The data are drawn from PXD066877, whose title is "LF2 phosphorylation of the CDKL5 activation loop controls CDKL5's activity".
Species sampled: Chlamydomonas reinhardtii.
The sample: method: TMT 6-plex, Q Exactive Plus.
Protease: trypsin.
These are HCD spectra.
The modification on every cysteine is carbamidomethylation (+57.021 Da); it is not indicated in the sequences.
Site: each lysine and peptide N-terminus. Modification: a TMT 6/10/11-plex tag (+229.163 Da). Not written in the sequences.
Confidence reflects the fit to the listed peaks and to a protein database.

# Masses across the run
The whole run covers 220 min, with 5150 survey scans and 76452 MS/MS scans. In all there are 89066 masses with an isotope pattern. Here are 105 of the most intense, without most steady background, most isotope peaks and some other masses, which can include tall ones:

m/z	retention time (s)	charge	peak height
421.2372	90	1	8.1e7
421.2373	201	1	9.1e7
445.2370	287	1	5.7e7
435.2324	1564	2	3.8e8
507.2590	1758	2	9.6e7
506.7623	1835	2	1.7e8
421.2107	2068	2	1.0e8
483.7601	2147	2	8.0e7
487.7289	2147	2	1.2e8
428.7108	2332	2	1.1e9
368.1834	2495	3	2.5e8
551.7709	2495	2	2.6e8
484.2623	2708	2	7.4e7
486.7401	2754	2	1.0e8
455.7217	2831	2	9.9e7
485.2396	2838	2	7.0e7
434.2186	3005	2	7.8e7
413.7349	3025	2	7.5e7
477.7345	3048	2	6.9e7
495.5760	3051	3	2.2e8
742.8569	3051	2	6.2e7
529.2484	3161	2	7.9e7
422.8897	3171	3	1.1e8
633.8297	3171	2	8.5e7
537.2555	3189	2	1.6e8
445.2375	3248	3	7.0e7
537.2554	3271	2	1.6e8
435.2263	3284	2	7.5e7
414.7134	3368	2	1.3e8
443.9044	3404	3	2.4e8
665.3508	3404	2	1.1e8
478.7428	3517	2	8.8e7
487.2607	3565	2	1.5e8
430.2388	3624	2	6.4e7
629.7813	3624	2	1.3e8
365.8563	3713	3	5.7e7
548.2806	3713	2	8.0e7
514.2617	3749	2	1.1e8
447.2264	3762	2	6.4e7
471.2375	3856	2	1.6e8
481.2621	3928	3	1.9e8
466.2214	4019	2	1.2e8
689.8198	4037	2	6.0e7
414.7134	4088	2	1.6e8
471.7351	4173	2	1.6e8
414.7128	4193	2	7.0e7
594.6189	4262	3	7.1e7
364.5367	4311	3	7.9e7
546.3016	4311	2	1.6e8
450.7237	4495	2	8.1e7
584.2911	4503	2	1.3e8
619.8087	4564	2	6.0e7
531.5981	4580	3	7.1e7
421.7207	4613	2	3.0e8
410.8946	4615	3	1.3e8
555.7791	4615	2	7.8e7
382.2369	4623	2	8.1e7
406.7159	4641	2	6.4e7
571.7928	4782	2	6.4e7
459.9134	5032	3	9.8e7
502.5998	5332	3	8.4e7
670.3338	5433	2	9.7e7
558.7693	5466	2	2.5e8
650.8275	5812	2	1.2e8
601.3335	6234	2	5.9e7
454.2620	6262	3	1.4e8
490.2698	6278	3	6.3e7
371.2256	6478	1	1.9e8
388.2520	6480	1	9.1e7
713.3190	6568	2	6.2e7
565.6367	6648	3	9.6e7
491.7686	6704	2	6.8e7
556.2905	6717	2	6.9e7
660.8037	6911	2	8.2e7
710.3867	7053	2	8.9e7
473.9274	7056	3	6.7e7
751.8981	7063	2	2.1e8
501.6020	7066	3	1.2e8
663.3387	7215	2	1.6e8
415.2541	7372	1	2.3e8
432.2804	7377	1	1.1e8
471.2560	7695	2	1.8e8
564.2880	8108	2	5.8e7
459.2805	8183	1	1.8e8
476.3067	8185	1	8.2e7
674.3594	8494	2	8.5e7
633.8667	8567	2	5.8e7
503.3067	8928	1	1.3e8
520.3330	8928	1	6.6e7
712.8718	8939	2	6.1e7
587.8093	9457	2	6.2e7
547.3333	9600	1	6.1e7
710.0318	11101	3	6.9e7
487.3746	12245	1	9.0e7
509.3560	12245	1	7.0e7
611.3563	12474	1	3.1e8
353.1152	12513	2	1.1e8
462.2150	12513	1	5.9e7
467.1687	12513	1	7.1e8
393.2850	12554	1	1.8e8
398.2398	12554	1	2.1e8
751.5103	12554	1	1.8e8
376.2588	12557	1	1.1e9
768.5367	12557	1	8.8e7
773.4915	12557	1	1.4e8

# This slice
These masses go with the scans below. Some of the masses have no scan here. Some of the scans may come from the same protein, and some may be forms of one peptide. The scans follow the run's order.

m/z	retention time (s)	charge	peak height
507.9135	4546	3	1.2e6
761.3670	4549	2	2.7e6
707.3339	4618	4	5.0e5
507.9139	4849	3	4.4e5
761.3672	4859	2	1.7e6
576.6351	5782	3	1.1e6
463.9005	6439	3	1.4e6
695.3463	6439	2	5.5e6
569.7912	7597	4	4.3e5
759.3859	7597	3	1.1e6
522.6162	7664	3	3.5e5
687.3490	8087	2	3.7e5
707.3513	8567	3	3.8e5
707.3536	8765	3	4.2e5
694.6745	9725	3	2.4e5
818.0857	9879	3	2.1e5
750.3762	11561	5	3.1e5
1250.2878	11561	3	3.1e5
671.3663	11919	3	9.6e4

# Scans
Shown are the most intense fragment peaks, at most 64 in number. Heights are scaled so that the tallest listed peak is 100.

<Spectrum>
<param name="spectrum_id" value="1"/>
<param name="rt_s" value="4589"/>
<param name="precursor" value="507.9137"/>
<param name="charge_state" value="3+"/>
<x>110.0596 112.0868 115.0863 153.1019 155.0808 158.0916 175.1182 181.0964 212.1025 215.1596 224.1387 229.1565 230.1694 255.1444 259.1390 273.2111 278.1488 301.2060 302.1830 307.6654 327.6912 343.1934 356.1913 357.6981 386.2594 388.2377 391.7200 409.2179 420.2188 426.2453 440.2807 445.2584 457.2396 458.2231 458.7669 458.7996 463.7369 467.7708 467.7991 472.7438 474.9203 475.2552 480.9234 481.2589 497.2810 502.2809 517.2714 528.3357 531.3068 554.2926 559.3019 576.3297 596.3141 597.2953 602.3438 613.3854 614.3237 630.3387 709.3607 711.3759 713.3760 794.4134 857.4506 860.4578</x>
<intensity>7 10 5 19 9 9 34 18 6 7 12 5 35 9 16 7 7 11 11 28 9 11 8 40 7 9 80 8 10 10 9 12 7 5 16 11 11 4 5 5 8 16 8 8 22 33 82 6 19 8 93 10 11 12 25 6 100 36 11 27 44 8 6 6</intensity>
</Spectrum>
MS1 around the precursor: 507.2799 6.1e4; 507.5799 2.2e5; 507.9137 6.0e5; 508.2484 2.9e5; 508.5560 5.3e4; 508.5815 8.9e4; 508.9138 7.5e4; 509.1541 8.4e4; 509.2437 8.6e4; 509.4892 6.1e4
Hits:
- ASGGGAT[Phospho]PPPGSTR | secure
Source protein: EF-hand domain-containing protein (CHLRE_02g141700v5, A0A2K3E450)
Marked peaks: [(614.32, "y6"), (559.30, "b5"), (517.27, "y5"), (713.38, "b7-H3PO4"), (630.34, "b6"), (230.17, "tag ion"), (175.12, "y1"), (502.28, "b4"), (307.67, "y6^2+"), (711.38, "y7"), (602.34, "a6"), (531.31, "a5"), (475.26, "prec-H3PO4^3+"), (259.14, "y5^2+"), (445.26, "b3"), (597.30, "y6-NH3"), (301.21, "b1"), (596.31, "y6-H2O"), (420.22, "y4"), (112.09, "immonium R-NH3"), (155.08, "internal-PG"), (158.09, "y1-NH3"), (388.24, "b2"), (794.41, "y8-H3PO4"), (356.19, "y7^2+"), (273.21, "a1")]

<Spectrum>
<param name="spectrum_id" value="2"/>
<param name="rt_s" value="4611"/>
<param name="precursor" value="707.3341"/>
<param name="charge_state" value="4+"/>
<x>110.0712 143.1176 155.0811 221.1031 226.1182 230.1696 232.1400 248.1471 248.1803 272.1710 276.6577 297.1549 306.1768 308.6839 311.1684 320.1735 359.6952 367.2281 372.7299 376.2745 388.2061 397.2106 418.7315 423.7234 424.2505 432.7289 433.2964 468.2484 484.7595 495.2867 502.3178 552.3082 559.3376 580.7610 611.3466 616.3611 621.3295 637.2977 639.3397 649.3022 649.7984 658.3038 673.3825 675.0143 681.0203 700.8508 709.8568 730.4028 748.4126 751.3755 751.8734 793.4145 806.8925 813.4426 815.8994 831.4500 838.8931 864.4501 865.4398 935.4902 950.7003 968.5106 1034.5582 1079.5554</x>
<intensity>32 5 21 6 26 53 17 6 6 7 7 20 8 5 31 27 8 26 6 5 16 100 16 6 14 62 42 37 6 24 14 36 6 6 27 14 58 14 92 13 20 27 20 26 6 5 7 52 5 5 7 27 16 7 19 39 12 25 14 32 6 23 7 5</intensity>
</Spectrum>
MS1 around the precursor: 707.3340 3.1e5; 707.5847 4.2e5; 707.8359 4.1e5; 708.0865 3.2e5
Hits:
- HGAGSPGAAVEM[Oxidation]GHQQHTGGGGS[Phospho]GK | secure
Source protein: ABC transporter domain-containing protein (CHLRE_14g618400v5, A0A2K3CXR7)
Marked peaks: [(397.21, "b7^2+"), (639.34, "b5"), (432.73, "b8^2+"), (621.33, "b5-H2O"), (230.17, "tag ion"), (730.40, "y7-H3PO4"), (433.30, "y2"), (831.45, "y8-H3PO4"), (468.25, "b9^2+"), (552.31, "b4"), (935.49, "b9"), (110.07, "immonium H"), (311.17, "b5-H2O^2+"), (611.35, "a5"), (320.17, "b5^2+"), (793.41, "b7"), (226.12, "internal-PGA"), (367.23, "b1"), (864.45, "b8"), (495.29, "b3"), (968.51, "y9-H3PO4"), (155.08, "internal-PG"), (297.15, "internal-PGAA"), (673.38, "y6-H3PO4"), (388.21, "b7-H2O^2+"), (616.36, "y5-H3PO4"), (502.32, "y3-H3PO4"), (424.25, "b2"), (359.70, "b6-H2O^2+"), (276.66, "b4^2+"), (709.86, "y13-H3PO4^2+"), (1034.56, "b10"), (423.72, "b8-H2O^2+"), (559.34, "y4-H3PO4"), (484.76, "y9-H3PO4^2+"), (248.15, "b3^2+"), (376.27, "y1"), (308.68, "y5-H3PO4^2+")]

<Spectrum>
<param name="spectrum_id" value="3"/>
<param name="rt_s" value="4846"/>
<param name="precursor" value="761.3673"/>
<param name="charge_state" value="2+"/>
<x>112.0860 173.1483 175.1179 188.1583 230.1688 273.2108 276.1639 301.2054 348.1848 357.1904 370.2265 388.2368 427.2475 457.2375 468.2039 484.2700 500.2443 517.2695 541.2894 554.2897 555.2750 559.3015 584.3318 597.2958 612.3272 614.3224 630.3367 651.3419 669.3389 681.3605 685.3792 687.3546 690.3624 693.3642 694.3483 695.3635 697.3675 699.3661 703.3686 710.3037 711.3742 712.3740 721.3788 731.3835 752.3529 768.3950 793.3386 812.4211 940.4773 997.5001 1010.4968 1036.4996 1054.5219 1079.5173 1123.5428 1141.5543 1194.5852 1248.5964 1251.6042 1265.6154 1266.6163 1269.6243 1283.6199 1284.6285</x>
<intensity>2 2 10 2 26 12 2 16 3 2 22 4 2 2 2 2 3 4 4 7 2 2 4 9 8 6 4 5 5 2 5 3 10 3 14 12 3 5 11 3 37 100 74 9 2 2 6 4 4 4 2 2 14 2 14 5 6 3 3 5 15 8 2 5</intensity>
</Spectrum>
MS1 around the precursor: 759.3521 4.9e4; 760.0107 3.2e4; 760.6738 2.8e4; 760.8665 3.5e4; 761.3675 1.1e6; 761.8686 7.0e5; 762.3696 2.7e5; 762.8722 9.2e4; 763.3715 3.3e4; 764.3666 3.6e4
Same neutral mass as scan 1, at another charge, but 4 min later. A modification may sit on another residue here, which would move the fragments between the two sites. Recurring here: scan 1's b1, y1, y5, y6 and y7.
Hits:
- AS[Phospho]GGGATPPPGSTR | secure
Source protein: EF-hand domain-containing protein (CHLRE_02g141700v5, A0A2K3E450)
Marked peaks: [(712.37, "prec-H3PO4^2+"), (711.37, "y7"), (230.17, "tag ion"), (370.23, "b2-H3PO4"), (301.21, "b1"), (1123.54, "y13-H3PO4"), (694.35, "y7-NH3"), (1054.52, "y12"), (273.21, "a1"), (175.12, "y1"), (597.30, "y6-NH3"), (612.33, "b6-H3PO4"), (793.34, "b7-H2O"), (614.32, "y6"), (541.29, "b5-H3PO4"), (517.27, "y5"), (812.42, "y8"), (997.50, "y11"), (940.48, "y10"), (500.24, "y5-NH3"), (693.36, "y7-H2O"), (710.30, "b6"), (468.20, "b2"), (427.25, "b3-H3PO4"), (112.09, "immonium R-NH3"), (484.27, "b4-H3PO4"), (276.16, "y2"), (752.35, "prec-H2O^2+")]

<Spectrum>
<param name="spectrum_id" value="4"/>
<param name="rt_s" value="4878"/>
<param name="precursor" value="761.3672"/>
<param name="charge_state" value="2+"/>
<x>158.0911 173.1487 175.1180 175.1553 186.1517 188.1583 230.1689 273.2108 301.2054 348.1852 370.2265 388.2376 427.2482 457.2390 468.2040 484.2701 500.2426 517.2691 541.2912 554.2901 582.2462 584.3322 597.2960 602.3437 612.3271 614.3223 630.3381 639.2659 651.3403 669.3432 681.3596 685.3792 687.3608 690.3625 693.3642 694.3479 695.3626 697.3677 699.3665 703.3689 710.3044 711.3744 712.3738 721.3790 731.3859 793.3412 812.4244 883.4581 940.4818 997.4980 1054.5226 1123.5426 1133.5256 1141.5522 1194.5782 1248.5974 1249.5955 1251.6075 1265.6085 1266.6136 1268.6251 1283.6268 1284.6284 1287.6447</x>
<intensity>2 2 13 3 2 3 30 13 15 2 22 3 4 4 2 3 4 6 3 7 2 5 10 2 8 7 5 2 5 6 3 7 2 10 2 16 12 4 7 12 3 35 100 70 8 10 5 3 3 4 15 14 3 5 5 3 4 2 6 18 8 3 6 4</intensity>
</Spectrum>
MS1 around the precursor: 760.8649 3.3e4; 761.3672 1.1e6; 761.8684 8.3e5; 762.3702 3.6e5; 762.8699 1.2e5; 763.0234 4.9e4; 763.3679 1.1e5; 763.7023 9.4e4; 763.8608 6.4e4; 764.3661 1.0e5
The same precursor as scan 3. Recurring here: that scan's y1, y5, y6, y7, y8, y10, y11 and y12.
Hits:
- AS[Phospho]GGGATPPPGSTR | secure
Source protein: EF-hand domain-containing protein (CHLRE_02g141700v5, A0A2K3E450)
Marked peaks: [(712.37, "prec-H3PO4^2+"), (711.37, "y7"), (230.17, "tag ion"), (370.23, "b2-H3PO4"), (694.35, "y7-NH3"), (301.21, "b1"), (1054.52, "y12"), (1123.54, "y13-H3PO4"), (273.21, "a1"), (175.12, "y1"), (597.30, "y6-NH3"), (793.34, "b7-H2O"), (612.33, "b6-H3PO4"), (614.32, "y6"), (517.27, "y5"), (812.42, "y8"), (500.24, "y5-NH3"), (997.50, "y11"), (427.25, "b3-H3PO4"), (940.48, "y10"), (541.29, "b5-H3PO4"), (710.30, "b6"), (484.27, "b4-H3PO4"), (883.46, "y9"), (639.27, "b5"), (693.36, "y7-H2O"), (468.20, "b2"), (158.09, "y1-NH3"), (582.25, "b4")]

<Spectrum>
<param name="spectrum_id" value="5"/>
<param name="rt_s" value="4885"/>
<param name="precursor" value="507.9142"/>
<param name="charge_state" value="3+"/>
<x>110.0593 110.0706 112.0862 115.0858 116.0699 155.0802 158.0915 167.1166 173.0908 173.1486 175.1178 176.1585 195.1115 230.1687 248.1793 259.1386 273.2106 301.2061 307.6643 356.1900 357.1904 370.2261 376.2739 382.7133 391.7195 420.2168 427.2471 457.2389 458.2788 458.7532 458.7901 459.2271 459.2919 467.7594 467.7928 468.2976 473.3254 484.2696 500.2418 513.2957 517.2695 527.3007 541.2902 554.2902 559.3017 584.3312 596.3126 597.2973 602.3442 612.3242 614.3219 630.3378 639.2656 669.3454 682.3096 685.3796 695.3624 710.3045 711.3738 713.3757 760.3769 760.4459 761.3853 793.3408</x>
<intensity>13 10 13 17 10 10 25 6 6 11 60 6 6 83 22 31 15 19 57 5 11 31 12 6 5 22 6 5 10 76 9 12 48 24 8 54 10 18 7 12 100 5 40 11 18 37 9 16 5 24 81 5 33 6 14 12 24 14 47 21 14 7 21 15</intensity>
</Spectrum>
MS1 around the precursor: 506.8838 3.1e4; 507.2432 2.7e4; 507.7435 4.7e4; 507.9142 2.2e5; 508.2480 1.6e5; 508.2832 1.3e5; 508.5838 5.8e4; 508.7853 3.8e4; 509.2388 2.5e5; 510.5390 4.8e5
The same neutral mass as scan 3, at another charge. Shared peaks include scan 3's b1, b6, y1, y5, y6 and y7.
Hits:
- AS[Phospho]GGGATPPPGSTR | secure
Source protein: EF-hand domain-containing protein (CHLRE_02g141700v5, A0A2K3E450)
Marked peaks: [(517.27, "y5"), (230.17, "tag ion"), (614.32, "y6"), (175.12, "y1"), (307.66, "y6^2+"), (711.37, "y7"), (541.29, "b5-H3PO4"), (639.27, "b5"), (259.14, "y5^2+"), (370.23, "b2-H3PO4"), (158.09, "y1-NH3"), (612.32, "b6-H3PO4"), (420.22, "y4"), (713.38, "b7-H3PO4"), (301.21, "b1"), (484.27, "b4-H3PO4"), (597.30, "y6-NH3"), (793.34, "b7-H2O"), (273.21, "a1"), (682.31, "a6"), (710.30, "b6"), (112.09, "immonium R-NH3"), (155.08, "internal-PG"), (596.31, "y6-H2O"), (500.24, "y5-NH3"), (173.09, "internal-AT"), (195.11, "internal-PP"), (427.25, "b3-H3PO4"), (167.12, "internal-PP-CO"), (356.19, "y7^2+")]

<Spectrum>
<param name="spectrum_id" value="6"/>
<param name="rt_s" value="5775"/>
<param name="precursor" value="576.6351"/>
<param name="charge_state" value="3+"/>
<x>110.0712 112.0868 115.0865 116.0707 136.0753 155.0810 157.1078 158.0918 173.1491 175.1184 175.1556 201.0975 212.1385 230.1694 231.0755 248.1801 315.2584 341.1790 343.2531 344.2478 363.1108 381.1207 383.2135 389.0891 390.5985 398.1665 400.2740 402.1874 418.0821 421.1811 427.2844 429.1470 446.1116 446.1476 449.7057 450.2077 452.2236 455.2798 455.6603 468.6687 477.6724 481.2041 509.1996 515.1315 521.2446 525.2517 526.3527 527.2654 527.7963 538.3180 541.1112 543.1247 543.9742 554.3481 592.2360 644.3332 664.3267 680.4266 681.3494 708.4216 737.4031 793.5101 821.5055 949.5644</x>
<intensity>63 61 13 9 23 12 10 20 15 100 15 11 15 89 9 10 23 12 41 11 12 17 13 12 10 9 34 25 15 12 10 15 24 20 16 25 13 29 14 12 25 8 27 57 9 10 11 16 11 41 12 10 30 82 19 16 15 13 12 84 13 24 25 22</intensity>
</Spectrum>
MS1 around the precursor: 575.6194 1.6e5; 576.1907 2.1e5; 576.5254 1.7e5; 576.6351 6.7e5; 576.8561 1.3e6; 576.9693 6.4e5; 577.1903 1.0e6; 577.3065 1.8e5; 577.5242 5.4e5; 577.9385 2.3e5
Hits:
- LGPGPGLQHS[Phospho]GSRR | uncertain
- LGPGPGLQHSGS[Phospho]RR | uncertain
Source protein: EF-hand domain-containing protein (CHLRE_02g141700v5, A0A2K3E450)
Marked peaks, taking the likeliest candidate: [(175.12, "y1"), (230.17, "tag ion"), (708.42, "b6"), (554.35, "b4"), (110.07, "immonium H"), (112.09, "immonium R-NH3"), (343.25, "b1"), (400.27, "b2"), (543.97, "prec-H3PO4^3+"), (821.51, "b7"), (793.51, "a7"), (315.26, "a1"), (949.56, "b8"), (158.09, "y1-NH3"), (644.33, "y13-H3PO4^2+"), (680.43, "a6"), (681.35, "y6-H3PO4"), (341.18, "y6-H3PO4^2+"), (526.35, "a4"), (157.11, "y1-H2O")]

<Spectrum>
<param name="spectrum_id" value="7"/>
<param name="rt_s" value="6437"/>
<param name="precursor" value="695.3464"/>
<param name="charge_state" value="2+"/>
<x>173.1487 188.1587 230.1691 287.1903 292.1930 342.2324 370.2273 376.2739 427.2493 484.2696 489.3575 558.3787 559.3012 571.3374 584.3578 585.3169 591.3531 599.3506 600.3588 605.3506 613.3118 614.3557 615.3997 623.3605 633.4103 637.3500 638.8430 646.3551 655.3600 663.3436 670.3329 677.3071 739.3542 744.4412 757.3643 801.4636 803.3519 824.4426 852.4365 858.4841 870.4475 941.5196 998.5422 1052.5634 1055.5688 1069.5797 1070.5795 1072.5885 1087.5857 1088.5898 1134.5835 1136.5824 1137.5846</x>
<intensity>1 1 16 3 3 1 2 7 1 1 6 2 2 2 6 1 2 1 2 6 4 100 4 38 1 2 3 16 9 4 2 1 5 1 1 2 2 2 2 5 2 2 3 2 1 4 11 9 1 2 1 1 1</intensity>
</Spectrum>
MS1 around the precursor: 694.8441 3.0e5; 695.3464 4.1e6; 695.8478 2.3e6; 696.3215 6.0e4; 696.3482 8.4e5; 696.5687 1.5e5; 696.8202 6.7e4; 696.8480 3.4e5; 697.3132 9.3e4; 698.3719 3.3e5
Hits:
- GM[Oxidation]GGEGS[Phospho]LK | secure
Source protein: ABC transporter domain-containing protein (CHLRE_14g618400v5, A0A2K3CXR7)
Marked peaks: [(230.17, "tag ion"), (646.36, "prec-H3PO4^2+"), (376.27, "y1"), (489.36, "y2"), (858.48, "y7-H3PO4"), (613.31, "b5-CH4SO"), (615.40, "y4-H3PO4"), (663.34, "prec-CH4SO^2+"), (287.19, "b1"), (370.23, "b2-CH4SO"), (558.38, "y3-H3PO4"), (801.46, "y6-H3PO4"), (670.33, "b6-CH4SO"), (803.35, "b7-H3PO4"), (744.44, "y5-H3PO4"), (427.25, "b3-CH4SO"), (484.27, "b4-CH4SO"), (677.31, "b5")]

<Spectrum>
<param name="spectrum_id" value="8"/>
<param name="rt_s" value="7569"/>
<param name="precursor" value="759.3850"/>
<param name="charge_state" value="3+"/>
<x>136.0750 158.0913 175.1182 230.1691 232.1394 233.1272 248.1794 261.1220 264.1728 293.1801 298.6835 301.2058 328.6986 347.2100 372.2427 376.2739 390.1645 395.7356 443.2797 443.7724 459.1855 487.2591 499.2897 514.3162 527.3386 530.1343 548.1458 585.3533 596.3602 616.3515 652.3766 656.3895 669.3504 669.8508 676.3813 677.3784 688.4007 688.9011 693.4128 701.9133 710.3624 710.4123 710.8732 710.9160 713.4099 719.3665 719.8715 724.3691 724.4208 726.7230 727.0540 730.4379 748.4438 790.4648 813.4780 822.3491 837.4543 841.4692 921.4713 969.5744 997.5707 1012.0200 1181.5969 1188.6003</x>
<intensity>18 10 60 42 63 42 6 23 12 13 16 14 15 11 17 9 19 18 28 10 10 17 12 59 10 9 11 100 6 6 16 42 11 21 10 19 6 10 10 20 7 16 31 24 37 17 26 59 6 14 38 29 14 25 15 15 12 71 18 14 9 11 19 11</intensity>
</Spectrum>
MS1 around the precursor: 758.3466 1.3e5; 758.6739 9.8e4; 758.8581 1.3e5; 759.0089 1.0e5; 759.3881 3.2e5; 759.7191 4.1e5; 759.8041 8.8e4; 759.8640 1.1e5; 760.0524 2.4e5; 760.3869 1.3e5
Hits:
- AAAAAAGQPYESAPPS[Phospho]PVRR | secure
Source protein: Uncharacterized protein (CHLRE_06g275950v5, A0A2K3DNN1)
Marked peaks: [(585.35, "b5"), (841.47, "b8"), (175.12, "y1"), (514.32, "b4"), (233.13, "internal-PY-CO"), (230.17, "tag ion"), (656.39, "b6"), (713.41, "b7"), (443.28, "b3"), (790.46, "y7-H3PO4"), (261.12, "internal-PY"), (390.16, "internal-PYE"), (136.08, "immonium Y"), (395.74, "y7-H3PO4^2+"), (372.24, "b2"), (298.68, "y5-H3PO4^2+"), (813.48, "a8"), (726.72, "prec-H3PO4^3+"), (301.21, "b1"), (264.17, "y4^2+"), (669.35, "y12-H3PO4^2+"), (347.21, "y6-H3PO4^2+"), (527.34, "y4"), (693.41, "y6-H3PO4"), (158.09, "y1-NH3"), (596.36, "y5-H3PO4")]

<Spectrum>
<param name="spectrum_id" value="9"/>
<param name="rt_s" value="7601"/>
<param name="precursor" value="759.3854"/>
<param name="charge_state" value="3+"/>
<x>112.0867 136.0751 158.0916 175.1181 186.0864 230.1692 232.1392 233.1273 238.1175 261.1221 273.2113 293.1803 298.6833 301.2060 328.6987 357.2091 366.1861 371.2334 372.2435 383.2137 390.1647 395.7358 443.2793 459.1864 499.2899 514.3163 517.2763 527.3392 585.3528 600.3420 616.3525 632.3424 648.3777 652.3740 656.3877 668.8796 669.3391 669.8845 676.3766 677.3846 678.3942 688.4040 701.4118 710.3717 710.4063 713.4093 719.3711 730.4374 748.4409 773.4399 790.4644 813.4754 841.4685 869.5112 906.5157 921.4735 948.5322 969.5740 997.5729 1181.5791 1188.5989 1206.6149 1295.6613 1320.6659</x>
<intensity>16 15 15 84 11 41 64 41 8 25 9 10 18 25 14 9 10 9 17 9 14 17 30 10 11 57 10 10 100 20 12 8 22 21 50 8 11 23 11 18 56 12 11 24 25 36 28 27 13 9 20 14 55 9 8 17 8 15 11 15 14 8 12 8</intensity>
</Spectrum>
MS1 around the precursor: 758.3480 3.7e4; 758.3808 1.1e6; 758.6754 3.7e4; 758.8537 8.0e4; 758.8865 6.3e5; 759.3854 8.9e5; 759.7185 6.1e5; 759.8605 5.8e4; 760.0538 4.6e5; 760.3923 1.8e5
The same precursor as scan 8. The peaks in common include scan 8's b3, b4, b5, b6, b7, b8, y1 and y4.
Hits:
- AAAAAAGQPYESAPPS[Phospho]PVRR | secure
Source protein: Uncharacterized protein (CHLRE_06g275950v5, A0A2K3DNN1)
Marked peaks: [(585.35, "b5"), (175.12, "y1"), (514.32, "b4"), (841.47, "b8"), (656.39, "b6"), (230.17, "tag ion"), (233.13, "internal-PY-CO"), (713.41, "b7"), (443.28, "b3"), (301.21, "b1"), (261.12, "internal-PY"), (790.46, "y7-H3PO4"), (298.68, "y5-H3PO4^2+"), (372.24, "b2"), (395.74, "y7-H3PO4^2+"), (112.09, "immonium R-NH3"), (136.08, "immonium Y"), (158.09, "y1-NH3"), (390.16, "internal-PYE"), (813.48, "a8"), (186.09, "internal-GQ"), (527.34, "y4"), (273.21, "a1"), (948.53, "y9-H3PO4")]

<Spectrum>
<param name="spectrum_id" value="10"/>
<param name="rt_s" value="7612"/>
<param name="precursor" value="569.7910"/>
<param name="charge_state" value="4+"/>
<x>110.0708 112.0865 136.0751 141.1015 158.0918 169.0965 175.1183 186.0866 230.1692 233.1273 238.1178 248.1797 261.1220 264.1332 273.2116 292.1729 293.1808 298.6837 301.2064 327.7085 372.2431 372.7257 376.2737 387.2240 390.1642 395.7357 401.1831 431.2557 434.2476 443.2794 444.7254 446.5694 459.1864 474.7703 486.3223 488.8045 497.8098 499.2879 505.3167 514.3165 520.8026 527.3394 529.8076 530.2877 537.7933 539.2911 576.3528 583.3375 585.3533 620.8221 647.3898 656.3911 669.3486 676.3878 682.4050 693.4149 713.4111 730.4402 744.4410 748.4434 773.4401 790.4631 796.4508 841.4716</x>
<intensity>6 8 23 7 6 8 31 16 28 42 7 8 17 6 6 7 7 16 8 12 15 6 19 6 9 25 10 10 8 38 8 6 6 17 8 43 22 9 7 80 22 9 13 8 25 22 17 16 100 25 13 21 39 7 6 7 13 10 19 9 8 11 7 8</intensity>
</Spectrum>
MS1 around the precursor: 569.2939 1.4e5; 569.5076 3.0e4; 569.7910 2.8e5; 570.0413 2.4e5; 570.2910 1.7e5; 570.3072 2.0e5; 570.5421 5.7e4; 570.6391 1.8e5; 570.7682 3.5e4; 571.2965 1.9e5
The same neutral mass as scan 9, at another charge and at about the same time. Recurring here: scan 9's b3, b4, b5, b6, b7, b8, y1 and y4.
Hits:
- AAAAAAGQPYESAPPS[Phospho]PVRR | secure
Source protein: Uncharacterized protein (CHLRE_06g275950v5, A0A2K3DNN1)
Marked peaks: [(585.35, "b5"), (514.32, "b4"), (233.13, "internal-PY-CO"), (669.35, "y12-H3PO4^2+"), (443.28, "b3"), (175.12, "y1"), (230.17, "tag ion"), (620.82, "y11-H3PO4^2+"), (395.74, "y7-H3PO4^2+"), (136.08, "immonium Y"), (539.29, "y10-H3PO4^2+"), (656.39, "b6"), (474.77, "y9-H3PO4^2+"), (261.12, "internal-PY"), (298.68, "y5-H3PO4^2+"), (186.09, "internal-GQ"), (372.24, "b2"), (713.41, "b7"), (790.46, "y7-H3PO4"), (431.26, "y8-H3PO4^2+"), (390.16, "internal-PYE"), (527.34, "y4"), (169.10, "internal-AP"), (301.21, "b1"), (444.73, "y7^2+"), (841.47, "b8"), (112.09, "immonium R-NH3"), (486.32, "a4"), (693.41, "y6-H3PO4"), (141.10, "internal-AP-CO"), (273.21, "a1"), (158.09, "y1-NH3")]

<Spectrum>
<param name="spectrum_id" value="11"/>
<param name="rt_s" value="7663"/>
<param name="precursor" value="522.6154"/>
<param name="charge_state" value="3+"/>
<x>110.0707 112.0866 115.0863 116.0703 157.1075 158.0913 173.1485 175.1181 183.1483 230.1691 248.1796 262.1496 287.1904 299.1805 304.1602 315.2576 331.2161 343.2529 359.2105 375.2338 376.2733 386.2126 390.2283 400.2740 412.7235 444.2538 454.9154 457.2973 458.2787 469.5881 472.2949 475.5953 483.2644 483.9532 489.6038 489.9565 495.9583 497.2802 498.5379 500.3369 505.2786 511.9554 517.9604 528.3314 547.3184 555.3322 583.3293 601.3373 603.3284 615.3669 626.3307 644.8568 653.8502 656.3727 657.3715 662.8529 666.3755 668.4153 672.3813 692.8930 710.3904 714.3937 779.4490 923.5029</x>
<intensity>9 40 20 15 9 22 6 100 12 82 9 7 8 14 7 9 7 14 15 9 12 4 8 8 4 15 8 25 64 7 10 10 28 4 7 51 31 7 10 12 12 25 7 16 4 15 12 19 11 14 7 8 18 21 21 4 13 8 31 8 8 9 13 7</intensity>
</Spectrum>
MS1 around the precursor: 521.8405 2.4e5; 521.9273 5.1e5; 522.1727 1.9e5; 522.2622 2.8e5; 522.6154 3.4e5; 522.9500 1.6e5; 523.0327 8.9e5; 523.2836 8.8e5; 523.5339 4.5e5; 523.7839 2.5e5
Hits:
- GLGASGPVRS[Phospho]LSR | probable
Source protein: Uncharacterized protein (CHLRE_06g275950v5, A0A2K3DNN1)
Marked peaks: [(175.12, "y1"), (230.17, "tag ion"), (489.96, "prec-H3PO4^3+"), (112.09, "immonium R-NH3"), (672.38, "b6"), (457.30, "b3"), (158.09, "y1-NH3"), (528.33, "b4"), (444.25, "y4-H3PO4"), (615.37, "b5"), (500.34, "a4"), (157.11, "y1-H2O"), (375.23, "y3"), (400.27, "b2"), (287.19, "b1"), (262.15, "y2"), (547.32, "b10-H3PO4^2+")]

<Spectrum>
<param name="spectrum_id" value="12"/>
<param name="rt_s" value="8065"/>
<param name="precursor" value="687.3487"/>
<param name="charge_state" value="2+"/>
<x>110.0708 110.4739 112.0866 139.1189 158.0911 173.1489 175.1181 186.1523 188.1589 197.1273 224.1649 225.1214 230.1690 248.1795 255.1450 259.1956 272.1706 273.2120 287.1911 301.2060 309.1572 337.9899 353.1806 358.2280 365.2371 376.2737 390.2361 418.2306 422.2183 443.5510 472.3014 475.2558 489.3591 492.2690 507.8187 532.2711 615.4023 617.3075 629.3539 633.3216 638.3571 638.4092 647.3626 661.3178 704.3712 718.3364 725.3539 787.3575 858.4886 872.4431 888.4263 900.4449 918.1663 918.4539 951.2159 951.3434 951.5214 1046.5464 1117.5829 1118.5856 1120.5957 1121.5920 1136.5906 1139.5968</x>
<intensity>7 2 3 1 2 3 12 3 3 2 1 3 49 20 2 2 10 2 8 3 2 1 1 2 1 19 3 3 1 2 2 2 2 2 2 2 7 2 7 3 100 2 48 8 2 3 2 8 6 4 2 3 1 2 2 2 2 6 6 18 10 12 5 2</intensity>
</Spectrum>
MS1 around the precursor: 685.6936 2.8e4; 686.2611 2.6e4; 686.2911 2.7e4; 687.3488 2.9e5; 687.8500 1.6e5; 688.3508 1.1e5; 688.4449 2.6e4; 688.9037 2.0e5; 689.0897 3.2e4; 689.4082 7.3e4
Compared with scan 7, this peptide measures about 16.00 Da lighter. Recurring here: that scan's b1, y1 and y2. Shifted by that mass: that scan's b5 to 661.32.
Hits:
- GMGGEGS[Phospho]LK | secure
Source protein: ABC transporter domain-containing protein (CHLRE_14g618400v5, A0A2K3CXR7)
Marked peaks: [(638.36, "prec-H3PO4^2+"), (230.17, "tag ion"), (376.27, "y1"), (661.32, "b5"), (287.19, "b1"), (787.36, "b7-H3PO4"), (615.40, "y4-H3PO4"), (858.49, "y7-H3PO4"), (633.32, "a5"), (900.44, "b8-H3PO4"), (390.24, "a2"), (718.34, "b6"), (418.23, "b2"), (489.36, "y2"), (532.27, "b4"), (259.20, "a1"), (475.26, "b3")]

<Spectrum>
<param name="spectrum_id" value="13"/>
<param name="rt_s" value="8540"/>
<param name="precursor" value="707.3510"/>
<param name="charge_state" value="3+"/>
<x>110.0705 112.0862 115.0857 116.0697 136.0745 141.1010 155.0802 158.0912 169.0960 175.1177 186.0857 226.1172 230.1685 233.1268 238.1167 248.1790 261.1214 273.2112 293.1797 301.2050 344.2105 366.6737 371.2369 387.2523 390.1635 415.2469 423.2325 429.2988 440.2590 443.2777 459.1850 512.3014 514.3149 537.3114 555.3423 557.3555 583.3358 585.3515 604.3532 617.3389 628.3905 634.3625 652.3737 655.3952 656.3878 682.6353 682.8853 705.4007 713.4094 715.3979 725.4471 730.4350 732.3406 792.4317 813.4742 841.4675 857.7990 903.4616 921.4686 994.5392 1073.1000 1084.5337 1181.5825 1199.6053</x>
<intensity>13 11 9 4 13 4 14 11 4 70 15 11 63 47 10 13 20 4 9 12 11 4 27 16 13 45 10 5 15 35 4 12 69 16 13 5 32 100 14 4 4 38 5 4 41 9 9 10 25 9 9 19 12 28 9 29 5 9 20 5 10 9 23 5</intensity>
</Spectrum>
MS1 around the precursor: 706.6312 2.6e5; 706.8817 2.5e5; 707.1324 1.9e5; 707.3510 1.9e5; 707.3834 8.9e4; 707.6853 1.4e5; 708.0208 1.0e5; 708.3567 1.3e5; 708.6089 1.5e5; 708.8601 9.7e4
Relative to scan 8, this peptide measures about 156.10 Da lighter. Recurring here: scan 8's b1, b3, b4, b5, b6, b7, b8 and y1. Moved by the same mass: that scan's y4 to 371.24 (y3 here).
Hits:
- AAAAAAGQPYESAPPS[Phospho]PVR | secure
Source protein: Uncharacterized protein (CHLRE_06g275950v5, A0A2K3DNN1)
Marked peaks: [(585.35, "b5"), (175.12, "y1"), (514.31, "b4"), (230.17, "tag ion"), (233.13, "internal-PY-CO"), (656.39, "b6"), (634.36, "y6-H3PO4"), (443.28, "b3"), (841.47, "b8"), (792.43, "y8-H3PO4"), (371.24, "y3"), (713.41, "b7"), (1181.58, "y11-H3PO4"), (261.12, "internal-PY"), (921.47, "y9-H3PO4"), (537.31, "y5-H3PO4"), (186.09, "internal-GQ"), (440.26, "y4-H3PO4"), (136.07, "immonium Y"), (390.16, "internal-PYE"), (301.21, "b1"), (732.34, "y6"), (158.09, "y1-NH3"), (226.12, "internal-QP"), (112.09, "immonium R-NH3"), (705.40, "y7-H3PO4"), (813.47, "a8"), (1084.53, "y10-H3PO4"), (557.36, "a5"), (273.21, "a1"), (169.10, "internal-AP"), (628.39, "a6"), (366.67, "y6^2+"), (141.10, "internal-AP-CO")]

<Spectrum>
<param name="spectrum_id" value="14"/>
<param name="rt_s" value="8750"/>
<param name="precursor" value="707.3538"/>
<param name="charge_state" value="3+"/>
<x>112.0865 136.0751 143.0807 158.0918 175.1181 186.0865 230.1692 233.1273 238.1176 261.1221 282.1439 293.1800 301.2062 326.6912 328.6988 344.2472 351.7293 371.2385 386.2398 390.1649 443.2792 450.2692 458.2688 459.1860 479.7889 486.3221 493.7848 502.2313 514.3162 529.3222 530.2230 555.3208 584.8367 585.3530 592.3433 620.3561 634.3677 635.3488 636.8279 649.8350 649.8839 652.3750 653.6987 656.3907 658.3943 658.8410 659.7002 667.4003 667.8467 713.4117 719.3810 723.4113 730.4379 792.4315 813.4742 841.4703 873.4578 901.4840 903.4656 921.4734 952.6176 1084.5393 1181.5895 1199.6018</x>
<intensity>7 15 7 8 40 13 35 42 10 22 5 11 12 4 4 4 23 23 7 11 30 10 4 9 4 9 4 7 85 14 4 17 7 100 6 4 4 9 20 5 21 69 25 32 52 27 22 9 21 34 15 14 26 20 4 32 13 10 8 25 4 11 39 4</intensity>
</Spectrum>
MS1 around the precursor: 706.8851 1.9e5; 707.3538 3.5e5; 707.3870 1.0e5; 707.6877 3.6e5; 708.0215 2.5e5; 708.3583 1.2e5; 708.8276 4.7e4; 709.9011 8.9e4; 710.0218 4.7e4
Same precursor as scan 13, but 3 min later. A modification may sit on another residue here, which would move the fragments between the two sites. Shared peaks include scan 13's b3, b4, b5, b6, b7, b8, y1 and y3.
Hits:
- AAAAAAGQPYES[Phospho]APPSPVR | secure
Source protein: Uncharacterized protein (CHLRE_06g275950v5, A0A2K3DNN1)
Marked peaks: [(585.35, "b5"), (514.32, "b4"), (652.38, "y6"), (233.13, "internal-PY-CO"), (175.12, "y1"), (1181.59, "y11-H3PO4"), (230.17, "tag ion"), (713.41, "b7"), (656.39, "b6"), (841.47, "b8"), (443.28, "b3"), (921.47, "y9-H3PO4"), (371.24, "y3"), (261.12, "internal-PY"), (792.43, "y8-H3PO4"), (555.32, "y5"), (136.08, "immonium Y"), (723.41, "y7"), (186.09, "internal-GQ"), (301.21, "b1"), (390.16, "internal-PYE"), (1084.54, "y10-H3PO4"), (635.35, "y6-NH3"), (486.32, "a4"), (158.09, "y1-NH3"), (143.08, "internal-AA"), (112.09, "immonium R-NH3"), (282.14, "internal-PPS"), (634.37, "y6-H2O"), (326.69, "y6^2+"), (813.47, "a8"), (344.25, "a2"), (458.27, "y4")]

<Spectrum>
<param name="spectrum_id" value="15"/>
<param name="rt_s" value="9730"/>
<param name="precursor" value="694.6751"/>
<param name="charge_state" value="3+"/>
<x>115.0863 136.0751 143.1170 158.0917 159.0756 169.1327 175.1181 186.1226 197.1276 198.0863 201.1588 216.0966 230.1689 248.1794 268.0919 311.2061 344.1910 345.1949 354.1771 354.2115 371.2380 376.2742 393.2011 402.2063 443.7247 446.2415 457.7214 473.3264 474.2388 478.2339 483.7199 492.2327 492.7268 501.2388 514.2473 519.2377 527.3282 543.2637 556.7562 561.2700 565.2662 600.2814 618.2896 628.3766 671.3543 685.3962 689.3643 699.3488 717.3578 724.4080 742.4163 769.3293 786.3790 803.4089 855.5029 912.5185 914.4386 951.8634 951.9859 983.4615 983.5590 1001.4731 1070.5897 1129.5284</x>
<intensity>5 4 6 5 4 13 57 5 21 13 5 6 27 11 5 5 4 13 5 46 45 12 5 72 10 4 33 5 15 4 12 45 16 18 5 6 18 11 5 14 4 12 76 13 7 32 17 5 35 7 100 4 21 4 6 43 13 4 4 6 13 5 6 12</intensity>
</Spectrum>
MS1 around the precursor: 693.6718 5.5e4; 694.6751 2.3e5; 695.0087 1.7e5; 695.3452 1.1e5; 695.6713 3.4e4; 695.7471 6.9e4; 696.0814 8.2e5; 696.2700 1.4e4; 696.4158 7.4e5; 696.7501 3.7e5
Hits:
- DESGVS[Phospho]QSAGLGGTGVPVR | secure
Source protein: EF-hand domain-containing protein (CHLRE_02g141700v5, A0A2K3E450)
Marked peaks: [(742.42, "y8"), (618.29, "b4"), (175.12, "y1"), (354.21, "y3-NH3"), (371.24, "y3"), (912.52, "y10"), (717.36, "b5"), (685.40, "y7"), (230.17, "tag ion"), (197.13, "internal-VP"), (786.38, "b6-H3PO4"), (527.33, "y5"), (689.36, "a5"), (474.24, "b2"), (561.27, "b3"), (198.09, "internal-QS-H2O"), (169.13, "internal-VP-CO"), (628.38, "y6"), (983.56, "y11"), (914.44, "b7-H3PO4"), (345.19, "b1"), (600.28, "b4-H2O"), (1129.53, "b10-H3PO4"), (543.26, "b3-H2O"), (724.41, "y8-H2O"), (216.10, "internal-QS"), (1070.59, "y12"), (855.50, "y9"), (158.09, "y1-NH3"), (186.12, "y3^2+"), (699.35, "b5-H2O"), (1001.47, "b8-H3PO4"), (446.24, "a2"), (159.08, "internal-SA")]

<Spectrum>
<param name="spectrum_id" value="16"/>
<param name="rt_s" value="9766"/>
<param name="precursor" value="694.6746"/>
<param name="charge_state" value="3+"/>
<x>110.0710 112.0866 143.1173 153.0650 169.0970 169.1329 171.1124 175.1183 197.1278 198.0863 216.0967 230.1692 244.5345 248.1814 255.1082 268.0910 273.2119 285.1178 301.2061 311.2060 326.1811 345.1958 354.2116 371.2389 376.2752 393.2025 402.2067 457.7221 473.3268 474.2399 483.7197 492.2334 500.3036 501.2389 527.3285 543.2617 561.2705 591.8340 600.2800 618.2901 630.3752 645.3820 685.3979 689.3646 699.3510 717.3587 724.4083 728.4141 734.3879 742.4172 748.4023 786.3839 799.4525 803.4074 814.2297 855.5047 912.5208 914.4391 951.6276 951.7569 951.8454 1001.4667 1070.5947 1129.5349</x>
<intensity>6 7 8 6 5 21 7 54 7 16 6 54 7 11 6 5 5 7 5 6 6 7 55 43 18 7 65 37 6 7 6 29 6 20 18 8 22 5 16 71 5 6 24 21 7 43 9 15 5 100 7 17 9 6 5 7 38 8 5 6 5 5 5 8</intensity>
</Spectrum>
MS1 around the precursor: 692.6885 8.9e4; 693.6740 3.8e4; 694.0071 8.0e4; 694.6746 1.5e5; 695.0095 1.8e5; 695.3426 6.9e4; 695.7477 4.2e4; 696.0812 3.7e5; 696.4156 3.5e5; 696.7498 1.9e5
Same precursor as scan 15. Shared peaks include that scan's y1, y3, y5, y7, y8, y9, y10 and y12.
Hits:
- DESGVS[Phospho]QSAGLGGTGVPVR | secure
Source protein: EF-hand domain-containing protein (CHLRE_02g141700v5, A0A2K3E450)
Marked peaks: [(742.42, "y8"), (618.29, "b4"), (354.21, "y3-NH3"), (230.17, "tag ion"), (175.12, "y1"), (717.36, "b5"), (371.24, "y3"), (912.52, "y10"), (685.40, "y7"), (561.27, "b3"), (689.36, "a5"), (169.13, "internal-VP-CO"), (527.33, "y5"), (786.38, "b6-H3PO4"), (198.09, "internal-QS-H2O"), (600.28, "b4-H2O"), (724.41, "y8-H2O"), (914.44, "b7-H3PO4"), (1129.53, "b10-H3PO4"), (143.12, "internal-GL-CO"), (543.26, "b3-H2O"), (474.24, "b2"), (112.09, "immonium R-NH3"), (171.11, "internal-GL"), (345.20, "b1"), (699.35, "b5-H2O"), (855.50, "y9"), (197.13, "internal-VP"), (216.10, "internal-QS"), (1070.59, "y12"), (1001.47, "b8-H3PO4")]

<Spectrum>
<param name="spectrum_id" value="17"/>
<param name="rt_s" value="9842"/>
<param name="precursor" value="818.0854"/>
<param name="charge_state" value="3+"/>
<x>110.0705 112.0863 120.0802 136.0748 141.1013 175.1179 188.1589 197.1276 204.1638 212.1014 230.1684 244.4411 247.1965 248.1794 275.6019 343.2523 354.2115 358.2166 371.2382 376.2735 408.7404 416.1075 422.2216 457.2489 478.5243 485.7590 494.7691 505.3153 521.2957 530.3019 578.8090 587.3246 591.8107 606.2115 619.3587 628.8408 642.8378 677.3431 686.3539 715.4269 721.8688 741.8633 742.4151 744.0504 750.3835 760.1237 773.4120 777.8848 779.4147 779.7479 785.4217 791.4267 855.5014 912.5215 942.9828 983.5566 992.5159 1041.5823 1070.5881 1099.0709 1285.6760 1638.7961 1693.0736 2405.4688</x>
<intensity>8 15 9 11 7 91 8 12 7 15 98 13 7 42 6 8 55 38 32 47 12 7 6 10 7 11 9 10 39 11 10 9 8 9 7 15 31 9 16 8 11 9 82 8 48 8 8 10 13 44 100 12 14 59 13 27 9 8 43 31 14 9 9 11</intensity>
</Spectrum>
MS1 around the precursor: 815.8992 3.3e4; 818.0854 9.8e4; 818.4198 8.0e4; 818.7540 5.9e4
Compared with scan 15, the neutral mass is about 370.23 Da heavier. Recurring here: scan 15's y1, y3, y8, y9, y10, y11 and y12. Moved by the same mass: scan 15's b1 to 715.43 (b4 here).
Hits:
- LTRDES[Phospho]GVSQSAGLGGTGVPVR | secure
Source protein: EF-hand domain-containing protein (CHLRE_02g141700v5, A0A2K3E450)
Marked peaks: [(785.42, "prec-H3PO4^3+"), (230.17, "tag ion"), (175.12, "y1"), (742.42, "y8"), (912.52, "y10"), (354.21, "y3-NH3"), (750.38, "b13-H3PO4^2+"), (1070.59, "y12"), (358.22, "b4^2+"), (371.24, "y3"), (642.84, "b10-H3PO4^2+"), (983.56, "y11"), (686.35, "b11-H3PO4^2+"), (112.09, "immonium R-NH3"), (1285.68, "y14"), (855.50, "y9"), (942.98, "b18-H3PO4^2+"), (197.13, "internal-VP"), (721.87, "b12-H3PO4^2+"), (485.76, "b7-H3PO4^2+"), (578.81, "b9-H3PO4^2+"), (457.25, "b6-H3PO4^2+"), (992.52, "b19-H3PO4^2+"), (715.43, "b4"), (343.25, "b1")]

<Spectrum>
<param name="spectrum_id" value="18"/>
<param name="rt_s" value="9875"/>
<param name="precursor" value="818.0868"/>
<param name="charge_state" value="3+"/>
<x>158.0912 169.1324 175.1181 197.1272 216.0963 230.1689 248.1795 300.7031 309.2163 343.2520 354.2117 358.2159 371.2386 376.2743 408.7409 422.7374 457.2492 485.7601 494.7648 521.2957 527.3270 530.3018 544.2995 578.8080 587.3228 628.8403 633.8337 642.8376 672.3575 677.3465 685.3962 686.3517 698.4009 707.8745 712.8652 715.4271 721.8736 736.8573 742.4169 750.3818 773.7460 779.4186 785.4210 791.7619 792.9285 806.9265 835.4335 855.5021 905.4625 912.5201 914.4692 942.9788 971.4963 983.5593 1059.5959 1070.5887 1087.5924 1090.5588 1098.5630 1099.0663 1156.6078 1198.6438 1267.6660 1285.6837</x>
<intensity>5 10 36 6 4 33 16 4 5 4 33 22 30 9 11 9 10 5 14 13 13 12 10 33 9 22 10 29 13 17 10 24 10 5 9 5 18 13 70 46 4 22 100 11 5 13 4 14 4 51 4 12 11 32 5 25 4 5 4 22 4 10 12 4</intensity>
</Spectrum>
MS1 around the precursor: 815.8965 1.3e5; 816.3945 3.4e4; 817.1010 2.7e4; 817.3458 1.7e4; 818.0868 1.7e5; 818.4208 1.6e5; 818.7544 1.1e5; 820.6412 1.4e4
The same precursor as scan 17. A modification may sit on another residue here, which would move the fragments between the two sites. Recurring here: that scan's b4^2+, y1, y3, y8, y9, y10, y11 and y12.
Hits:
- LTRDESGVS[Phospho]QSAGLGGTGVPVR | probable
Source protein: EF-hand domain-containing protein (CHLRE_02g141700v5, A0A2K3E450)
Marked peaks: [(785.42, "prec-H3PO4^3+"), (742.42, "y8"), (912.52, "y10"), (750.38, "b13-H3PO4^2+"), (175.12, "y1"), (578.81, "b9-H3PO4^2+"), (230.17, "tag ion"), (354.21, "y3-NH3"), (983.56, "y11"), (371.24, "y3"), (642.84, "b10-H3PO4^2+"), (1070.59, "y12"), (686.35, "b11-H3PO4^2+"), (358.22, "b4^2+"), (721.87, "b12-H3PO4^2+"), (494.76, "b7^2+"), (855.50, "y9"), (527.33, "y5"), (806.93, "b14-H3PO4^2+"), (942.98, "b18-H3PO4^2+"), (1267.67, "y14-H3PO4"), (971.50, "b7-NH3"), (698.40, "b4-NH3"), (457.25, "b6-H2O^2+"), (1198.64, "y13"), (169.13, "internal-VP-CO"), (685.40, "y7"), (544.30, "b8^2+"), (422.74, "b5^2+"), (197.13, "internal-VP"), (1059.60, "a8"), (485.76, "b7-H2O^2+"), (715.43, "b4"), (158.09, "y1-NH3"), (835.43, "b15-H3PO4^2+"), (914.47, "b6-NH3"), (216.10, "internal-QS"), (300.70, "b3^2+"), (1087.59, "b8"), (1156.61, "b9-H3PO4"), (343.25, "b1")]

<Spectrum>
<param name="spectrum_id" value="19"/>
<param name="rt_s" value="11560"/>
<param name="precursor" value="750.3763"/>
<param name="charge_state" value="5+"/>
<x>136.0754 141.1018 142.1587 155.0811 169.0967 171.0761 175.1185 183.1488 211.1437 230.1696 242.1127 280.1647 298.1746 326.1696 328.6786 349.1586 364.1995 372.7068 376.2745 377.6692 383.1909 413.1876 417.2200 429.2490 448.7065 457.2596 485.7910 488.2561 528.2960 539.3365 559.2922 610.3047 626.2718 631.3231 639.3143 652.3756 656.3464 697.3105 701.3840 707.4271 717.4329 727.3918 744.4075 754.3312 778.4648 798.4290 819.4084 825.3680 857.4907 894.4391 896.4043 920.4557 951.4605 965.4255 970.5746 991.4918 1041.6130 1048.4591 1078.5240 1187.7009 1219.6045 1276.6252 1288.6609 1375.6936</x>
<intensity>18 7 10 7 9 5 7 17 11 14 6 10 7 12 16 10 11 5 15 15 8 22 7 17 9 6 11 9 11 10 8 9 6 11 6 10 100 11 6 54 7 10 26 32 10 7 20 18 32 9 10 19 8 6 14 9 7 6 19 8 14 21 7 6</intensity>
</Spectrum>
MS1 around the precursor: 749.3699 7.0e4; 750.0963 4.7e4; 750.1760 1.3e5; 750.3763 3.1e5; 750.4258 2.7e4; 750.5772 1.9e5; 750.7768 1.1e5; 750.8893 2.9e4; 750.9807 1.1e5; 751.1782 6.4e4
Hits:
- AS[Phospho]SAAGAASTVGPGAARPDTAGPLDPLSATYPAAGAGGR at M+1 | uncertain
- ASS[Phospho]AAGAASTVGPGAARPDTAGPLDPLSATYPAAGAGGR at M+1 | uncertain
Source protein: Uncharacterized protein (CHLRE_06g275950v5, A0A2K3DNN1)
Marked peaks, taking the likeliest candidate: [(656.35, "y8"), (754.33, "b6"), (819.41, "y9"), (1078.52, "y12"), (920.46, "y10"), (136.08, "immonium Y"), (825.37, "b7"), (183.15, "internal-PL-CO"), (328.68, "y8^2+"), (230.17, "tag ion"), (326.17, "internal-PLD"), (697.31, "b5"), (211.14, "internal-PL"), (528.30, "b4-H3PO4"), (896.40, "b8"), (280.16, "internal-PLS-H2O"), (727.39, "b7-H3PO4"), (169.10, "internal-PA"), (991.49, "y11"), (488.26, "y6"), (559.29, "y7"), (383.19, "internal-GPLD"), (298.17, "internal-PLS"), (155.08, "internal-GP"), (1288.66, "y14"), (417.22, "y5"), (798.43, "b8-H3PO4"), (175.12, "y1"), (141.10, "internal-PA-CO"), (639.31, "y8-NH3"), (457.26, "b3-H3PO4"), (626.27, "b4"), (965.43, "b9-H2O")]

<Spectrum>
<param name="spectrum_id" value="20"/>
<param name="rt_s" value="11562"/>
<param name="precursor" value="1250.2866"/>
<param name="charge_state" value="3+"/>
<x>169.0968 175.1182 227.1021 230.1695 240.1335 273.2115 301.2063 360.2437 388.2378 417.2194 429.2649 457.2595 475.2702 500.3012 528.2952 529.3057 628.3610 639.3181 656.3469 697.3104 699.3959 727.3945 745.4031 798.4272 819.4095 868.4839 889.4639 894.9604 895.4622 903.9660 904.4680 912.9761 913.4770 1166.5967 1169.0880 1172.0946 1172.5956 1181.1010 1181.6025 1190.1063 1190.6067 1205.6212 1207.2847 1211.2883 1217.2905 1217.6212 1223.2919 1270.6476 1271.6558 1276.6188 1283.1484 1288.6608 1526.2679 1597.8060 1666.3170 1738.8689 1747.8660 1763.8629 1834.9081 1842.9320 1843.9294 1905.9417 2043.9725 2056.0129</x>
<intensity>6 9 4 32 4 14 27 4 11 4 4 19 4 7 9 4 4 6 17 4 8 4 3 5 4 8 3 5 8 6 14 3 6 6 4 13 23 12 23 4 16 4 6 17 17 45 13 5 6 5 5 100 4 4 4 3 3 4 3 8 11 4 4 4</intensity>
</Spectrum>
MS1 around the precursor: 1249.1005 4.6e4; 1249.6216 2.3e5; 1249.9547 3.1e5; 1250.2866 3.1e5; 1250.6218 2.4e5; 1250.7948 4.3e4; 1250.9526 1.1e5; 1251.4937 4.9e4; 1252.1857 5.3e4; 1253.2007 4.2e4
Hits:
- ASS[Phospho]AAGAASTVGPGAARPDTAGPLDPLSATYPAAGAGGR at M+2 | favoured
Source protein: Uncharacterized protein (CHLRE_06g275950v5, A0A2K3DNN1), if the peptide is right
Marked peaks: [(1288.66, "y14"), (230.17, "tag ion"), (301.21, "b1"), (1181.60, "b25-H3PO4^2+ isotope"), (457.26, "b3-H3PO4"), (656.35, "y8"), (904.47, "b19-H3PO4^2+ isotope"), (273.21, "a1"), (1181.10, "b25-H3PO4^2+"), (388.24, "b2"), (1843.93, "y20 isotope"), (528.30, "b4-H3PO4"), (175.12, "y1"), (1842.93, "y20"), (639.32, "y8-NH3"), (903.97, "b19-H3PO4^2+"), (1271.66, "y14-H2O isotope"), (169.10, "internal-PA"), (1270.65, "y14-H2O"), (798.43, "b8-H3PO4"), (360.24, "a2"), (727.39, "b7-H3PO4"), (240.13, "internal-PAA"), (697.31, "b5"), (819.41, "y9"), (417.22, "y5")]

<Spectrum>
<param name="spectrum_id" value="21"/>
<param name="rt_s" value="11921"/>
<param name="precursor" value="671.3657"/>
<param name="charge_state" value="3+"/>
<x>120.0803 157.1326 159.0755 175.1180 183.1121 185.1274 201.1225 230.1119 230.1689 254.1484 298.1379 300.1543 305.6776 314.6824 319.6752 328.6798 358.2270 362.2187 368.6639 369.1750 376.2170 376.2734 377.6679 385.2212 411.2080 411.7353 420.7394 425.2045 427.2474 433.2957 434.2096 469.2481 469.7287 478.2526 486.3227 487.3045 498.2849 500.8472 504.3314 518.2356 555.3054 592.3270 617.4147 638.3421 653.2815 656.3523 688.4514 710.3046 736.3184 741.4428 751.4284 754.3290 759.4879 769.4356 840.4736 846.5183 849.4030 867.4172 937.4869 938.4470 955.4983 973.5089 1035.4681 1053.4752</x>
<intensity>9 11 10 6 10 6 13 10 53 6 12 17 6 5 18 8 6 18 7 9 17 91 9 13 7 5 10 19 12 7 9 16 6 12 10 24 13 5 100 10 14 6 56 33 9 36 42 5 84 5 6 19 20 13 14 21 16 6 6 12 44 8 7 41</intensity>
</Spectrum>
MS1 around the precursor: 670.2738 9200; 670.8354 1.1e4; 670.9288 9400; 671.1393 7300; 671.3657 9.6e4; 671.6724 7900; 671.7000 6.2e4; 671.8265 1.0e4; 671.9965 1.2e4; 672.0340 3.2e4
Hits:
- GAS[Phospho]AGTLADLSAALQK | secure
Source protein: Uncharacterized protein (CHLRE_06g275950v5, A0A2K3DNN1)
Marked peaks: [(504.33, "y2"), (376.27, "y1"), (736.32, "b6-H2O"), (617.41, "y3"), (230.17, "tag ion"), (955.50, "b9-H3PO4"), (688.45, "y4"), (1053.48, "b9"), (656.35, "b6-H3PO4"), (487.30, "y2-NH3"), (846.52, "y6"), (759.49, "y5"), (754.33, "b6"), (300.15, "internal-LAD"), (849.40, "b7-H2O"), (555.31, "b5-H3PO4"), (840.47, "b8-H3PO4"), (498.28, "b4-H3PO4"), (201.12, "internal-LS"), (769.44, "b7-H3PO4"), (427.25, "b3-H3PO4"), (938.45, "b8"), (157.13, "internal-LA-CO"), (159.08, "internal-GT"), (183.11, "internal-LS-H2O"), (230.11, "internal-AGT"), (486.32, "y2-H2O"), (653.28, "b5"), (1035.47, "b9-H2O"), (185.13, "internal-LA"), (358.23, "b2"), (867.42, "b7")]

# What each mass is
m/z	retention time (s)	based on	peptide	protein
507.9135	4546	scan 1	ASGGGAT[Phospho]PPPGSTR	EF-hand domain-containing protein (A0A2K3E450)
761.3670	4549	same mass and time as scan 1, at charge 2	ASGGGAT[Phospho]PPPGSTR	EF-hand domain-containing protein (A0A2K3E450)
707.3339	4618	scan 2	HGAGSPGAAVEM[Oxidation]GHQQHTGGGGS[Phospho]GK	ABC transporter domain-containing protein (A0A2K3CXR7)
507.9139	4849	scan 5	AS[Phospho]GGGATPPPGSTR	EF-hand domain-containing protein (A0A2K3E450)
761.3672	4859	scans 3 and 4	AS[Phospho]GGGATPPPGSTR	EF-hand domain-containing protein (A0A2K3E450)
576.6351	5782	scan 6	LGPGPGLQHS[Phospho]GSRR (site uncertain)	EF-hand domain-containing protein (A0A2K3E450)
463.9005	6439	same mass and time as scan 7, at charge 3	GM[Oxidation]GGEGS[Phospho]LK	ABC transporter domain-containing protein (A0A2K3CXR7)
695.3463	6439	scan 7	GM[Oxidation]GGEGS[Phospho]LK	ABC transporter domain-containing protein (A0A2K3CXR7)
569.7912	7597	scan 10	AAAAAAGQPYESAPPS[Phospho]PVRR	Uncharacterized protein (A0A2K3DNN1)
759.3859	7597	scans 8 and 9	AAAAAAGQPYESAPPS[Phospho]PVRR	Uncharacterized protein (A0A2K3DNN1)
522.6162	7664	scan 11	GLGASGPVRS[Phospho]LSR	Uncharacterized protein (A0A2K3DNN1)
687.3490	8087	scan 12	GMGGEGS[Phospho]LK	ABC transporter domain-containing protein (A0A2K3CXR7)
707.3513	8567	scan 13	AAAAAAGQPYESAPPS[Phospho]PVR	Uncharacterized protein (A0A2K3DNN1)
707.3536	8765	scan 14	AAAAAAGQPYES[Phospho]APPSPVR	Uncharacterized protein (A0A2K3DNN1)
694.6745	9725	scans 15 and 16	DESGVS[Phospho]QSAGLGGTGVPVR	EF-hand domain-containing protein (A0A2K3E450)
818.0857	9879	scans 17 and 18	LTRDES[Phospho]GVSQSAGLGGTGVPVR	EF-hand domain-containing protein (A0A2K3E450)
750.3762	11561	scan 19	AS[Phospho]SAAGAASTVGPGAARPDTAGPLDPLSATYPAAGAGGR at M+1 (site uncertain)	Uncharacterized protein (A0A2K3DNN1)
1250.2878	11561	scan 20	ASS[Phospho]AAGAASTVGPGAARPDTAGPLDPLSATYPAAGAGGR at M+2 (uncertain)	Uncharacterized protein (A0A2K3DNN1), if the peptide is right
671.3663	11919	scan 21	GAS[Phospho]AGTLADLSAALQK	Uncharacterized protein (A0A2K3DNN1)

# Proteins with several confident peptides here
- Scans 1, 3, 4, 5, 6, 15, 16, 17 and 18: 4 peptides of EF-hand domain-containing protein (CHLRE_02g141700v5, A0A2K3E450). These scans cover residues 255-268, 324-337 and 787-808 of its 971 residues.
- Scans 2, 7 and 12: 2 peptides of ABC transporter domain-containing protein (CHLRE_14g618400v5, A0A2K3CXR7). These scans cover residues 651-684 of its 1034 residues.
- Scans 8, 9, 10, 11, 13, 14, 19 and 21: 5 peptides of Uncharacterized protein (CHLRE_06g275950v5, A0A2K3DNN1). These scans cover residues 178-190, 208-246, 520-535 and 1238-1257 of its 2136 residues. Scan 20 may belong here too.